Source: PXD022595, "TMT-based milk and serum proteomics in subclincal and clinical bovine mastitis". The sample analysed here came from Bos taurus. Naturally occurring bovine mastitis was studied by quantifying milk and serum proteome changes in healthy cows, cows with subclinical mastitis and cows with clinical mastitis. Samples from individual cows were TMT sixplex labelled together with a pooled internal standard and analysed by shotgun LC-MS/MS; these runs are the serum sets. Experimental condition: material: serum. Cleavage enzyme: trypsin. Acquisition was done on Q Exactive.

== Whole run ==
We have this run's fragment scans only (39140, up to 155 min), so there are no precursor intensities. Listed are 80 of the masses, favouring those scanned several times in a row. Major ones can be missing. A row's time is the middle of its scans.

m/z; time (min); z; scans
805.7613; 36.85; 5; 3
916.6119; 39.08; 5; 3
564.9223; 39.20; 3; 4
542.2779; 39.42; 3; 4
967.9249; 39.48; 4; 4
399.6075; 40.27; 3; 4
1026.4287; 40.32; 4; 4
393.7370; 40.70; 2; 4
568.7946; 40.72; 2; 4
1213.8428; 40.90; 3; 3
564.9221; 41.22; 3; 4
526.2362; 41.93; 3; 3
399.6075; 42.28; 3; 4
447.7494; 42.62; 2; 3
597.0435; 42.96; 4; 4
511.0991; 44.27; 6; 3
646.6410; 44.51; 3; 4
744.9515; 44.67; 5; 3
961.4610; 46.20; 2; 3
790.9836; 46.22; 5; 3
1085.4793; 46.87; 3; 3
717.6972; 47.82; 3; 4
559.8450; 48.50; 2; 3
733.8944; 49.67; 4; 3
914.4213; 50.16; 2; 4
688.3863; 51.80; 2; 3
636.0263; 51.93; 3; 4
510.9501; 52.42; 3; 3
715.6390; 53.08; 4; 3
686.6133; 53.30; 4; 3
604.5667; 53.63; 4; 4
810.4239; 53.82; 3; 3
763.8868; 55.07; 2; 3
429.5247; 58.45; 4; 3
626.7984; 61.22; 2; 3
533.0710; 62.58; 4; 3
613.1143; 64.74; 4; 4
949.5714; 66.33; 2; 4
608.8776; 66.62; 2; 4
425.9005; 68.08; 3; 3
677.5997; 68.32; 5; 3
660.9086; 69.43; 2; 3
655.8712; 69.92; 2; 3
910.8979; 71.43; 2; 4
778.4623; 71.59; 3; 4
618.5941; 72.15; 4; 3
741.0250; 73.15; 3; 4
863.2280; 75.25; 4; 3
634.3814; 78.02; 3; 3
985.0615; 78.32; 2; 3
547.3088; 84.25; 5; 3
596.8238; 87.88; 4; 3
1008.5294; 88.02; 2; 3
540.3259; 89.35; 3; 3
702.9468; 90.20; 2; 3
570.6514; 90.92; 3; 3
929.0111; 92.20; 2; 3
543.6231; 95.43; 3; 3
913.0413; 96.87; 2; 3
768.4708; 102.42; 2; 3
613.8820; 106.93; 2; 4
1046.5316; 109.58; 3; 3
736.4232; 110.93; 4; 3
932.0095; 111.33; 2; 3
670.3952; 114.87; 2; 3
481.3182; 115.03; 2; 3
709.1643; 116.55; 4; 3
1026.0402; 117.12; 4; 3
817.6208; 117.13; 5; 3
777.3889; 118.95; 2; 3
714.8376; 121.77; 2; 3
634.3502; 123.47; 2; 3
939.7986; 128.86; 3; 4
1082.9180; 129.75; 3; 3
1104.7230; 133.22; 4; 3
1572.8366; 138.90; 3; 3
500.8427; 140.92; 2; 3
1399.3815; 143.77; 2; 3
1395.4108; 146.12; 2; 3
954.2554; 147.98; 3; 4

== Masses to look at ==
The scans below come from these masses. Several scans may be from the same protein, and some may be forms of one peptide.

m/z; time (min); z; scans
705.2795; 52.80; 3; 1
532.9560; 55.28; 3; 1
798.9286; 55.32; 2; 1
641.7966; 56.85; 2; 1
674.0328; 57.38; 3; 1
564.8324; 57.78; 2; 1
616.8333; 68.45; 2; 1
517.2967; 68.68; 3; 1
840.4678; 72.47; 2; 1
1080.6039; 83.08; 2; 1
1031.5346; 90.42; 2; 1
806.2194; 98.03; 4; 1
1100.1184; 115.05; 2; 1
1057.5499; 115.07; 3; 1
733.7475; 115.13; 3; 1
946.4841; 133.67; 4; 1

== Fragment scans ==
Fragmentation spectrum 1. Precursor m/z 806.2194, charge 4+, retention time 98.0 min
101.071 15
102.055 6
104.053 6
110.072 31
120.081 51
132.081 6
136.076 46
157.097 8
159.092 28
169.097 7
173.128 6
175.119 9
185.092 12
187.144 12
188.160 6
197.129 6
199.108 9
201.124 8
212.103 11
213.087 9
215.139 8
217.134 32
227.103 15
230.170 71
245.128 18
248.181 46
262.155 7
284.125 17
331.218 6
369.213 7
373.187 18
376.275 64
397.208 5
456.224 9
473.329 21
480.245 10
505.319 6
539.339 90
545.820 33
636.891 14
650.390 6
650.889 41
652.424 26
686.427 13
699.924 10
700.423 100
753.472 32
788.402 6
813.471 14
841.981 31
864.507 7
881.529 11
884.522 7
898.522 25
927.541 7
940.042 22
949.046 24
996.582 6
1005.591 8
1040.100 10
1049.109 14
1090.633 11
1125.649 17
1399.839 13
Call: [TMT6plex]-TEC[Carbamidomethyl]LK[TMT6plex]PIVPEGLTLSPFQTLYK[TMT6plex] (secure)
Peak labels: imm Q 101.07 | imm E 102.06 | imm F 120.08 | imm Y 136.08 | internal SP-CO 157.10 | internal LS-CO 173.13 | internal SP 185.09 | internal LT-CO 187.14 | internal VP 197.13 | internal PE-CO 199.11 | internal LS 201.12 | internal LT 215.14 | internal PF-CO 217.13 | internal PE 227.10 | intact tag 230.17 | internal PF 245.13 | internal PEG 284.13 | b(1) 331.22 | internal PFQ 373.19 | y(1) 376.28 | internal PEGL 397.21 | y(2) 539.34 | b(5)(2+) 545.82 | b(7)(2+) 650.89 | y(3) 652.42 | b(8)(2+) 700.42 | y(4) 753.47 | b(10)(2+) 813.47 | b(11)(2+) 841.98 | y(5)-NH3 864.51 | y(5) 881.53 | b(12)(2+) 898.52 | b(13)-H2O(2+) 940.04 | b(13)(2+) 949.05 | b(14)-H2O(2+) 996.58 | b(14)(2+) 1005.59 | b(15)-H2O(2+) 1040.10 | b(15)(2+) 1049.11 | b(5) 1090.63 | y(7) 1125.65 | b(8) 1399.84

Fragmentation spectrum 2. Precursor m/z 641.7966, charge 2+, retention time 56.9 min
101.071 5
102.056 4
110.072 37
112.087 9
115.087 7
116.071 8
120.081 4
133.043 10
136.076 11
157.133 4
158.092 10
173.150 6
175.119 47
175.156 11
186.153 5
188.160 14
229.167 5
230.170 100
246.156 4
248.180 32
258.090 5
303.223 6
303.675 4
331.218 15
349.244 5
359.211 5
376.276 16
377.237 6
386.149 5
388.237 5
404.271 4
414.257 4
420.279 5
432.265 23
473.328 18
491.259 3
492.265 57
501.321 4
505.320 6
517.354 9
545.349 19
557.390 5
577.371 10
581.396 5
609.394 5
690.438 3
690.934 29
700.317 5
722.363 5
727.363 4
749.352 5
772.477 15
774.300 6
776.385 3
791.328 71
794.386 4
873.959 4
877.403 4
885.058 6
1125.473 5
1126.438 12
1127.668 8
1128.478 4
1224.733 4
Call: [TMT6plex]-FDPC[Carbamidomethyl]QC[Carbamidomethyl]AR (secure)
Peak labels: imm Q 101.07 | imm R-NH3 112.09 | imm F 120.08 | imm C(cam) 133.04 | y(1)-NH3 158.09 | y(1) 175.12 | intact tag 230.17 | y(2) 246.16 | a(1) 349.24 | b(1) 377.24 | internal PC[Carbamidomethyl]Q 386.15 | b(2) 492.27 | b(4) 749.35 | y(6)-NH3 774.30 | y(6) 791.33 | b(5) 877.40

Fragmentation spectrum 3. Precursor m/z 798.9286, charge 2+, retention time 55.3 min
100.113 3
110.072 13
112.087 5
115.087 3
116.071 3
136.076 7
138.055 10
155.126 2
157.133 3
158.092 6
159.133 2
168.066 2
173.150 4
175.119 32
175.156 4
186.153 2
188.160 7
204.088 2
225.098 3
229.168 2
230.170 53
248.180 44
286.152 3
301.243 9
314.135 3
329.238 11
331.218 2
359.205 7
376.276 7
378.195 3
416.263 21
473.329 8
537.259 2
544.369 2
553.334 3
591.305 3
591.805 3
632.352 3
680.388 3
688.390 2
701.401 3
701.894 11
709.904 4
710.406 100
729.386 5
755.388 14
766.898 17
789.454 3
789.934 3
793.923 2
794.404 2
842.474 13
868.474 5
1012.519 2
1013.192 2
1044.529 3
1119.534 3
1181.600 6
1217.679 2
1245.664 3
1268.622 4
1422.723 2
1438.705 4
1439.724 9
Call: [TMT6plex]-VSHSDLPTDIQR (secure)
Peak labels: imm H 110.07 | imm R-NH3 112.09 | y(1)-NH3 158.09 | y(1) 175.12 | intact tag 230.17 | y(2)-NH3 286.15 | a(1) 301.24 | internal PTD 314.14 | b(1) 329.24 | b(2) 416.26 | b(3) 553.33 | b(9)(2+) 591.31 | b(9)(2+)+i 591.81 | y(6) 729.39 | b(5) 755.39 | precursor-H2O(2+) 789.93 | y(7) 842.47 | b(6) 868.47 | y(9) 1044.53 | b(9) 1181.60 | y(11) 1268.62 | b(11) 1422.72

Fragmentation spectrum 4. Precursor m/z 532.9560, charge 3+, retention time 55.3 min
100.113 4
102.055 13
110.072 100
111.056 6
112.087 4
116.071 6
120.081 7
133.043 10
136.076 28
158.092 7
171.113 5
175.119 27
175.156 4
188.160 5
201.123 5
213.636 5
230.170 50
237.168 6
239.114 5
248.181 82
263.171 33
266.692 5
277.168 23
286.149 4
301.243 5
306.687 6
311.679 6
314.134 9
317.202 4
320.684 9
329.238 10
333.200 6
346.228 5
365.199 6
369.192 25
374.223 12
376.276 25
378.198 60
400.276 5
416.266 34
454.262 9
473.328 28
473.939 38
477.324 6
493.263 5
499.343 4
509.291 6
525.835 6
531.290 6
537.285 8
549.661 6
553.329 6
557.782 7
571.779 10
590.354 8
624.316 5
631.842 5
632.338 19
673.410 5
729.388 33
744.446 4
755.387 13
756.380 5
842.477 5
The same neutral mass as scan 3, at another charge and at about the same time. The peaks in common include that scan's b(1), b(2), b(3), b(5), y(1), y(6) and y(7).
Call: [TMT6plex]-VSHSDLPTDIQR (secure)
Peak labels: imm H 110.07 | imm R-NH3 112.09 | y(1)-NH3 158.09 | y(1) 175.12 | intact tag 230.17 | b(3)(2+) 277.17 | y(2)-NH3 286.15 | a(1) 301.24 | b(4)-H2O(2+) 311.68 | internal PTD 314.13 | b(4)(2+) 320.68 | b(1) 329.24 | y(6)(2+) 365.20 | b(5)-H2O(2+) 369.19 | b(5)(2+) 378.20 | b(2) 416.27 | y(4) 531.29 | b(3) 553.33 | y(5) 632.34 | y(6) 729.39 | b(5) 755.39 | y(7) 842.48

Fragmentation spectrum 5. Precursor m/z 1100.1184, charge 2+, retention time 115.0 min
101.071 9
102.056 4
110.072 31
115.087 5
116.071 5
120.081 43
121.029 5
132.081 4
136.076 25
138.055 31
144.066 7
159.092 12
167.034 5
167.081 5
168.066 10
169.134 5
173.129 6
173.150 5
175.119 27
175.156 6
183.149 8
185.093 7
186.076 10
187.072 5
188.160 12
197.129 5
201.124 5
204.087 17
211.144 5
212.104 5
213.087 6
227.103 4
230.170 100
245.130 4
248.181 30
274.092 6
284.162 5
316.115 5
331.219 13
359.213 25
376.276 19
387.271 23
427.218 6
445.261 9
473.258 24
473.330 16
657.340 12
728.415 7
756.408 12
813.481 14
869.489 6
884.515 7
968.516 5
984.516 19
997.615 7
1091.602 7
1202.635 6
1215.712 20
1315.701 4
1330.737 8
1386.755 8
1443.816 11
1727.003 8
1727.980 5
Call: [TMT6plex]-ENPSVIDFALAPITDLVR (secure)
Peak labels: imm E 102.06 | imm F 120.08 | y(1) 175.12 | intact tag 230.17 | internal PSV 284.16 | a(1) 331.22 | b(1) 359.21 | y(3) 387.27 | internal PITD 427.22 | a(2) 445.26 | b(2) 473.26 | b(4) 657.34 | a(5) 728.42 | b(5) 756.41 | y(7) 813.48 | b(6) 869.49 | y(8) 884.52 | b(7) 984.52 | y(9) 997.62 | precursor-NH3(2+) 1091.60 | b(9) 1202.64 | y(11) 1215.71 | b(10) 1315.70 | y(12) 1330.74 | b(11) 1386.76 | y(13) 1443.82 | y(16) 1727.00

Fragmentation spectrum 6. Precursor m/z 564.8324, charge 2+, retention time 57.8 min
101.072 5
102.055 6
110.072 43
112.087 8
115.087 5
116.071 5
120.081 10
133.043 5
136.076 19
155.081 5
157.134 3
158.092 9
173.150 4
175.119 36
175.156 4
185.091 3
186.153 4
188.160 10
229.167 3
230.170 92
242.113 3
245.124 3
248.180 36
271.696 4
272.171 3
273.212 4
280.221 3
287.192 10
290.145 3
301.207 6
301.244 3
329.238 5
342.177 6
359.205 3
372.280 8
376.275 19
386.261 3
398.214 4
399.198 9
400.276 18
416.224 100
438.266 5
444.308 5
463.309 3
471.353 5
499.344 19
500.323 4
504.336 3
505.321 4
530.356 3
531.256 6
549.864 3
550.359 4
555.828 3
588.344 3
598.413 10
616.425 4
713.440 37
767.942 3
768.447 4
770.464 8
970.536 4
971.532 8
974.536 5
Call: [TMT6plex]-GLVVN[Deamidated]GPSR (secure)
Peak labels: imm R-NH3 112.09 | internal GP 155.08 | y(1)-NH3 158.09 | y(1) 175.12 | internal PS 185.09 | intact tag 230.17 | internal GPS 242.11 | y(2)-NH3 245.12 | b(1) 287.19 | y(3)-NH3 342.18 | y(3) 359.21 | a(2) 372.28 | y(4)-H2O 398.21 | y(4)-NH3 399.20 | b(2) 400.28 | y(4) 416.22 | a(3) 471.35 | b(3) 499.34 | y(5) 531.26 | precursor-H2O(2+) 555.83 | b(4) 598.41 | b(5) 713.44 | b(6) 770.46

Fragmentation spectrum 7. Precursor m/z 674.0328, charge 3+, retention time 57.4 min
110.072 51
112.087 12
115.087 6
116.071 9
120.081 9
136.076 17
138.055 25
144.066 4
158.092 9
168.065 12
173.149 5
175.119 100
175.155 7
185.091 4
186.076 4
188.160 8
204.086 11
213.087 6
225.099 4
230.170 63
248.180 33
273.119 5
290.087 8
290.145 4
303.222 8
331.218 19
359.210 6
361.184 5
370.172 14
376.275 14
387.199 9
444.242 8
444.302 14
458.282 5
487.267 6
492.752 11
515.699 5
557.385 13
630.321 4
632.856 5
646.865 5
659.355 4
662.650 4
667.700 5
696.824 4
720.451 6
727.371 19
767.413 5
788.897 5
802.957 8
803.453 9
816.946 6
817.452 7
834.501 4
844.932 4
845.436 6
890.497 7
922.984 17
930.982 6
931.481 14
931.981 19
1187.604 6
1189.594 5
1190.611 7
Call: [TMT6plex]-TIIYGSSRWPSGVPDR (favoured)
Peak labels: imm R-NH3 112.09 | imm Y 136.08 | y(1)-NH3 158.09 | y(1) 175.12 | intact tag 230.17 | y(2)-NH3 273.12 | y(2) 290.15 | a(1) 303.22 | b(1) 331.22 | y(3)-NH3 370.17 | y(3) 387.20 | b(2) 444.30 | b(3) 557.39 | y(6) 630.32 | b(4) 720.45 | y(7) 727.37 | y(14)(2+) 788.90 | b(13)(2+) 817.45 | y(15)(2+) 845.44

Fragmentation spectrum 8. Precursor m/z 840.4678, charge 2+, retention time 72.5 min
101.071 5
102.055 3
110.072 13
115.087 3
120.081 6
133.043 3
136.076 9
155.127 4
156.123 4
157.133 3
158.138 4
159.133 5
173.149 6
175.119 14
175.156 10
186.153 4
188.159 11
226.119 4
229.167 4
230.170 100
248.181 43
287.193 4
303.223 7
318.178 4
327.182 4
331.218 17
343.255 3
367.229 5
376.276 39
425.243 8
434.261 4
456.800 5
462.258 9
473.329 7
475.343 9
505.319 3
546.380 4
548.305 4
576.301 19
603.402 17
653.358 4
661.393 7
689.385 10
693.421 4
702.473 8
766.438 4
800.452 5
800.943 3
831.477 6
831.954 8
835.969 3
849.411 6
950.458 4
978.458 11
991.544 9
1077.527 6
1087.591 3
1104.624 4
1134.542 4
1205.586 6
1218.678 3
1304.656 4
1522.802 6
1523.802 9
Call: [TMT6plex]-TMNIC[Carbamidomethyl]EVGAVK[TMT6plex] (secure)
Peak labels: imm E 102.06 | imm C(cam) 133.04 | intact tag 230.17 | a(1) 303.22 | b(1) 331.22 | y(1) 376.28 | a(2) 434.26 | b(2) 462.26 | y(2) 475.34 | y(3) 546.38 | a(3) 548.31 | b(3) 576.30 | y(4) 603.40 | a(4) 661.39 | b(4) 689.39 | y(5) 702.47 | precursor-NH3(2+) 831.95 | b(5) 849.41 | a(6) 950.46 | b(6) 978.46 | y(7) 991.54 | b(7) 1077.53 | y(8) 1104.62 | b(8) 1134.54 | b(9) 1205.59 | y(9) 1218.68 | b(10) 1304.66

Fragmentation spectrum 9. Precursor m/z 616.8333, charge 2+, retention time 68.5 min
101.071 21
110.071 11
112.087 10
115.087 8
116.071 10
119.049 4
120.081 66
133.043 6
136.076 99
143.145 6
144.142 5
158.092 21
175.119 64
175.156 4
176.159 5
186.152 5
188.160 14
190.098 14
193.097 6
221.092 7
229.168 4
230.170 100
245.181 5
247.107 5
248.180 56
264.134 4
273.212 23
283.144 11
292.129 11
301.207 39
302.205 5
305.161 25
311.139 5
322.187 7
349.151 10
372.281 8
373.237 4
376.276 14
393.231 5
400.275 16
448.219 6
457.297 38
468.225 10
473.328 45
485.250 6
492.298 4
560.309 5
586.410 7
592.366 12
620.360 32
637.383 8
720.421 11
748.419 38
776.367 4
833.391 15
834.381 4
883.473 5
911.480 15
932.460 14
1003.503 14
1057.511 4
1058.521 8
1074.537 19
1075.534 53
Call: [TMT6plex]-AVGYQYFR (secure)
Peak labels: imm Q 101.07 | imm R-NH3 112.09 | imm F 120.08 | imm Y 136.08 | y(1)-NH3 158.09 | y(1) 175.12 | internal GY-CO 193.10 | internal GY 221.09 | intact tag 230.17 | internal YQ-CO 264.13 | a(1) 273.21 | internal YF-CO 283.14 | internal YQ 292.13 | b(1) 301.21 | y(2)-NH3 305.16 | internal YF 311.14 | y(2) 322.19 | internal GYQ 349.15 | a(2) 372.28 | b(2) 400.28 | internal VGYQ 448.22 | b(3) 457.30 | y(3)-NH3 468.23 | y(3) 485.25 | a(4) 592.37 | b(4) 620.36 | a(5) 720.42 | b(5) 748.42 | y(5) 776.37 | y(6) 833.39 | b(6) 911.48 | y(7) 932.46

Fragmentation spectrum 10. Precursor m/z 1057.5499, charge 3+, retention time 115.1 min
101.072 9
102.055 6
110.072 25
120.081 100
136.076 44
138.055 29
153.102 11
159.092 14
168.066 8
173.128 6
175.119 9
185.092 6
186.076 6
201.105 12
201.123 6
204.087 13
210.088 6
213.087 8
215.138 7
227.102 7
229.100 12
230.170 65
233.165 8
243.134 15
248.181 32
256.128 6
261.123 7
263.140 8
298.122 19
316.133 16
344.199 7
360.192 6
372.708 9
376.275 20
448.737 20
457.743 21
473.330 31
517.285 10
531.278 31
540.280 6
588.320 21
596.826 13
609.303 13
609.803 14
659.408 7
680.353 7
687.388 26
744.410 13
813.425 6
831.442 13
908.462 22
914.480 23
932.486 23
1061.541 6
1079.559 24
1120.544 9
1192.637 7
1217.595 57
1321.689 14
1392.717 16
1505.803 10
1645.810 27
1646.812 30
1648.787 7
Call: unknown

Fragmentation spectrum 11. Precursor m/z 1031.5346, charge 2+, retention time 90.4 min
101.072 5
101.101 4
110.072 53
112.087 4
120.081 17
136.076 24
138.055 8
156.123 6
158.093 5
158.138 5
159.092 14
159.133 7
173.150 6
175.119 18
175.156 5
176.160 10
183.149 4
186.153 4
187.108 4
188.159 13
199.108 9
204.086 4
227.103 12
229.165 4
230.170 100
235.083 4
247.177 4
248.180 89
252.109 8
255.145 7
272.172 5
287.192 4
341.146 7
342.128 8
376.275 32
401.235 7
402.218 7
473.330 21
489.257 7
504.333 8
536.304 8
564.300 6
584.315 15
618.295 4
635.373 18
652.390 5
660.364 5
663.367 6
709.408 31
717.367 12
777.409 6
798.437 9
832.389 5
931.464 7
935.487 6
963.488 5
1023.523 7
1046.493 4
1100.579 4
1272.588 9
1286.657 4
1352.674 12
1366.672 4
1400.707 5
Call: [TMT6plex]-GN[Deamidated]WVSWFQQIPGSAPR isolated at M+2 (favoured)
Peak labels: imm Q 101.07 | imm R-NH3 112.09 | imm F 120.08 | y(1)-NH3 158.09 | imm W 159.09 | y(1) 175.12 | intact tag 230.17 | y(2)-NH3 255.15 | y(2) 272.17 | b(1) 287.19 | b(2) 402.22 | y(6) 584.32 | y(10) 1100.58 | y(11) 1286.66

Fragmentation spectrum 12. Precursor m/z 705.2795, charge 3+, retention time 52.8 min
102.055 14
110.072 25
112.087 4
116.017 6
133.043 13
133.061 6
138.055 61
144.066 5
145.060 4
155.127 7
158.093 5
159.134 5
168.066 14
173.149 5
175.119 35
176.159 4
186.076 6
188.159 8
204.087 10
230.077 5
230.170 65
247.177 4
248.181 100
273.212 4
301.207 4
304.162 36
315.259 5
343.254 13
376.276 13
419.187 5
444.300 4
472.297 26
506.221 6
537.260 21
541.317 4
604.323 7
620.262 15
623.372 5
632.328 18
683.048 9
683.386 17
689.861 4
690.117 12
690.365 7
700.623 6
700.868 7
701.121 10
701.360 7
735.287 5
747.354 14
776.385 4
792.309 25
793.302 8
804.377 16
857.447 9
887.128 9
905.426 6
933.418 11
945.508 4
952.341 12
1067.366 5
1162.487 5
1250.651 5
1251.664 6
Call: [TMT6plex]-LEC[Carbamidomethyl]N[Deamidated]GENDC[Carbamidomethyl]GDNSDER (secure)
Peak labels: imm E 102.06 | imm R-NH3 112.09 | imm C(cam) 133.04 | y(1)-NH3 158.09 | y(1) 175.12 | intact tag 230.17 | y(2) 304.16 | a(1) 315.26 | b(1) 343.25 | y(3) 419.19 | a(2) 444.30 | b(2) 472.30 | y(4) 506.22 | y(5) 620.26 | b(3) 632.33 | y(6) 735.29 | b(4) 747.35 | a(5) 776.39 | y(7) 792.31 | b(5) 804.38 | a(6) 905.43 | b(6) 933.42 | y(8) 952.34 | y(9) 1067.37 | b(8) 1162.49

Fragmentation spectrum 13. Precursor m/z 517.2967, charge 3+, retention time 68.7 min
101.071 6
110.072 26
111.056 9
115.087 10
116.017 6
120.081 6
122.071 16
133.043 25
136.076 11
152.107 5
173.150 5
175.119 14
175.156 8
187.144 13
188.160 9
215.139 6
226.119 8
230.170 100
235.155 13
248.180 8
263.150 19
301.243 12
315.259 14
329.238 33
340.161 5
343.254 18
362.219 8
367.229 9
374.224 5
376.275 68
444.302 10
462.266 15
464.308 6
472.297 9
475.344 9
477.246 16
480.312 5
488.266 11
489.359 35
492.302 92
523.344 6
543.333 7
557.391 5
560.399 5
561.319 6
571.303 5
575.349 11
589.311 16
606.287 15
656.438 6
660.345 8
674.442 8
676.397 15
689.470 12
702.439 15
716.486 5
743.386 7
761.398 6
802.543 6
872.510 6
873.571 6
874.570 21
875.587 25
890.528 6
Call: [TMT6plex]-SGNTATLTISSLR (probable)
Peak labels: y(1) 175.12 | intact tag 230.17 | b(2) 374.22 | y(4) 462.27 | b(3) 488.27 | a(4) 561.32 | b(4)-H2O 571.30 | y(5) 575.35 | b(4) 589.31 | b(5) 660.35 | y(6) 676.40 | b(6)-H2O 743.39 | b(6) 761.40 | y(8)-H2O 872.51 | y(8) 890.53

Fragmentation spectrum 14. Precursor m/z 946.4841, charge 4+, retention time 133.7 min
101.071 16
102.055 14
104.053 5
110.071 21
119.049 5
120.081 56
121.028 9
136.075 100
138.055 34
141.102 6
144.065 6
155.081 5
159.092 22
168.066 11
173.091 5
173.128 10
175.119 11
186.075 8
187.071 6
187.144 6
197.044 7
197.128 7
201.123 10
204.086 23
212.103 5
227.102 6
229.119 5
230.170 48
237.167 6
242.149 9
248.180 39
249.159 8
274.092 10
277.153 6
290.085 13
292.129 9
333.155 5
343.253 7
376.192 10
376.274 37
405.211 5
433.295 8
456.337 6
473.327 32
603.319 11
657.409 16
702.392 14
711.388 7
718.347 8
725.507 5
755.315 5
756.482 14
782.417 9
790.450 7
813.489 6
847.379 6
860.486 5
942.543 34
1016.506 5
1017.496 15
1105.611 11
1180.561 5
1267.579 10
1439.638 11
Call: [TMT6plex]-IISNVGEYLQGFLYQIYLGDSYGLEDQVSNR (secure)
Peak labels: imm Q 101.07 | imm E 102.06 | imm F 120.08 | imm Y 136.08 | y(1) 175.12 | intact tag 230.17 | internal QGF 333.16 | b(1) 343.25 | y(3) 376.19 | internal YLQ 405.21 | b(2) 456.34 | y(5) 603.32 | b(4) 657.41 | y(6) 718.35 | b(5) 756.48 | b(6) 813.49 | y(7) 847.38 | b(7) 942.54 | y(9) 1017.50 | b(8) 1105.61 | y(10) 1180.56 | y(11) 1267.58 | y(13) 1439.64

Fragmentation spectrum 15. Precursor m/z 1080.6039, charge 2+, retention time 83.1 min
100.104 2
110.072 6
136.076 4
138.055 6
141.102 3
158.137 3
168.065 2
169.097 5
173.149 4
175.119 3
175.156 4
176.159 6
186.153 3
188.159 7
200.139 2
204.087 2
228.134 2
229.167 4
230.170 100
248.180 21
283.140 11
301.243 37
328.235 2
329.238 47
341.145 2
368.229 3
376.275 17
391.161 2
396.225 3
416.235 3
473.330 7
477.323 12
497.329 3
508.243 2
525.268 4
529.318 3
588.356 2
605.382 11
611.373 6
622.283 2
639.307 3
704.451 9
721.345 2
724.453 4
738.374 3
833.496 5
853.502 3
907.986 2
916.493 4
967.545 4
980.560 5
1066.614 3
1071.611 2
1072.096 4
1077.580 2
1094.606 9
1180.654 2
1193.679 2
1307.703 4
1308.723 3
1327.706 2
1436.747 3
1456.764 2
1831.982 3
Call: [TMT6plex]-VPANLENVNFEVQTK[TMT6plex] (secure)
Peak labels: internal PA-CO 141.10 | internal PA 169.10 | internal NL-CO 200.14 | internal NL 228.13 | intact tag 230.17 | internal PAN 283.14 | a(1) 301.24 | b(1) 329.24 | y(1) 376.28 | internal NFE 391.16 | internal PANL 396.23 | y(2) 477.32 | b(3) 497.33 | internal PANLE 525.27 | y(3)-NH3 588.36 | y(3) 605.38 | b(4) 611.37 | internal PANLEN 639.31 | y(4) 704.45 | b(5) 724.45 | y(5) 833.50 | b(6) 853.50 | y(14)-NH3(2+) 907.99 | y(14)(2+) 916.49 | b(7) 967.55 | y(6) 980.56 | b(8) 1066.61 | precursor-H2O(2+) 1071.61 | precursor-NH3(2+) 1072.10 | y(7)-NH3 1077.58 | y(7) 1094.61 | b(9) 1180.65 | y(8) 1193.68 | y(9) 1307.70 | b(10) 1327.71 | y(10) 1436.75 | b(11) 1456.76 | y(14) 1831.98

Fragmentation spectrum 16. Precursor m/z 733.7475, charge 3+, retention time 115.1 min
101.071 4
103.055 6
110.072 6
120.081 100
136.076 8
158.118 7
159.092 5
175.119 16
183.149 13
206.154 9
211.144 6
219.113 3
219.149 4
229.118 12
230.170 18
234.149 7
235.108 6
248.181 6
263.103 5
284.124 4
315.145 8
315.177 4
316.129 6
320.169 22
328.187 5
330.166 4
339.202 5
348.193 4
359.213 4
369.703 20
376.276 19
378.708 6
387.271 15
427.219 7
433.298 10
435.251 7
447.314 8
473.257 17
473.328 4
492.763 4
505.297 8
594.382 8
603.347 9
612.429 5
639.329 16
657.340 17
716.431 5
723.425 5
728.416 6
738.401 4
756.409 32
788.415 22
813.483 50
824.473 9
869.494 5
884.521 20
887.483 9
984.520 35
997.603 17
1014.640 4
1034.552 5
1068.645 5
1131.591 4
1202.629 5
Same neutral mass as scan 5, in a different charge state and at about the same time. Recurring here: that scan's b(6), b(7), b(9), y(1), y(3), y(7), y(8) and y(9).
Call: [TMT6plex]-ENPSVIDFALAPITDLVR (secure)
Peak labels: imm F 120.08 | y(1) 175.12 | internal PI-CO 183.15 | internal PI 211.14 | internal FA 219.11 | internal ID 229.12 | intact tag 230.17 | internal DF-CO 235.11 | internal DF 263.10 | internal VID 328.19 | internal ITD 330.17 | b(1) 359.21 | y(3) 387.27 | internal PITD 427.22 | b(2) 473.26 | y(5) 603.35 | b(4)-H2O 639.33 | b(4) 657.34 | y(6) 716.43 | a(5) 728.42 | b(5)-H2O 738.40 | b(5) 756.41 | y(7) 813.48 | b(6) 869.49 | y(8) 884.52 | b(7) 984.52 | y(9) 997.60 | y(10) 1068.65 | b(8) 1131.59 | b(9) 1202.63

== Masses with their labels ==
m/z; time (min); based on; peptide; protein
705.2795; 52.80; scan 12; [TMT6plex]-LEC[Carbamidomethyl]N[Deamidated]GENDC[Carbamidomethyl]GDNSDER; C6
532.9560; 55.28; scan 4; [TMT6plex]-VSHSDLPTDIQR; Ig-like domain-containing protein (A0AAA9U1D2)
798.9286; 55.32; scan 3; [TMT6plex]-VSHSDLPTDIQR; Ig-like domain-containing protein (A0AAA9U1D2)
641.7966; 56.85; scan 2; [TMT6plex]-FDPC[Carbamidomethyl]QC[Carbamidomethyl]AR; C6
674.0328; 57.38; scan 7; [TMT6plex]-TIIYGSSRWPSGVPDR (uncertain); -
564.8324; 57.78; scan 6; [TMT6plex]-GLVVN[Deamidated]GPSR; C6
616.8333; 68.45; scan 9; [TMT6plex]-AVGYQYFR; C6
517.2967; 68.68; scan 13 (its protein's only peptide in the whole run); [TMT6plex]-SGNTATLTISSLR; Ig lamda chain variable region (A0A6B9SDT6) (rests on one peptide)
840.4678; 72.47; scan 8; [TMT6plex]-TMNIC[Carbamidomethyl]EVGAVK[TMT6plex]; C6
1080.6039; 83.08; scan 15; [TMT6plex]-VPANLENVNFEVQTK[TMT6plex]; C6
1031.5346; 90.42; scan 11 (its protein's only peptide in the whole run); [TMT6plex]-GN[Deamidated]WVSWFQQIPGSAPR isolated at M+2 (uncertain); Ig lamda chain variable region (A0A6B9SDT6), if the peptide is right (rests on one peptide)
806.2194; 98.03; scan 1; [TMT6plex]-TEC[Carbamidomethyl]LK[TMT6plex]PIVPEGLTLSPFQTLYK[TMT6plex]; C6
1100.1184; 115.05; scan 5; [TMT6plex]-ENPSVIDFALAPITDLVR; C6
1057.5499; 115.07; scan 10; not assigned; -
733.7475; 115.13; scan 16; [TMT6plex]-ENPSVIDFALAPITDLVR; C6
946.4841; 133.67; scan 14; [TMT6plex]-IISNVGEYLQGFLYQIYLGDSYGLEDQVSNR; SAA4

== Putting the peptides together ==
- Scans 1, 2, 5, 6, 8, 9, 12, 15 and 16: 8 peptides of Complement component C6 (C6, Q29RU4). These scans cover residues 156-171, 232-246, 478-495, 518-525, 678-685, 702-723, 735-743 and 908-918 of its 932 residues.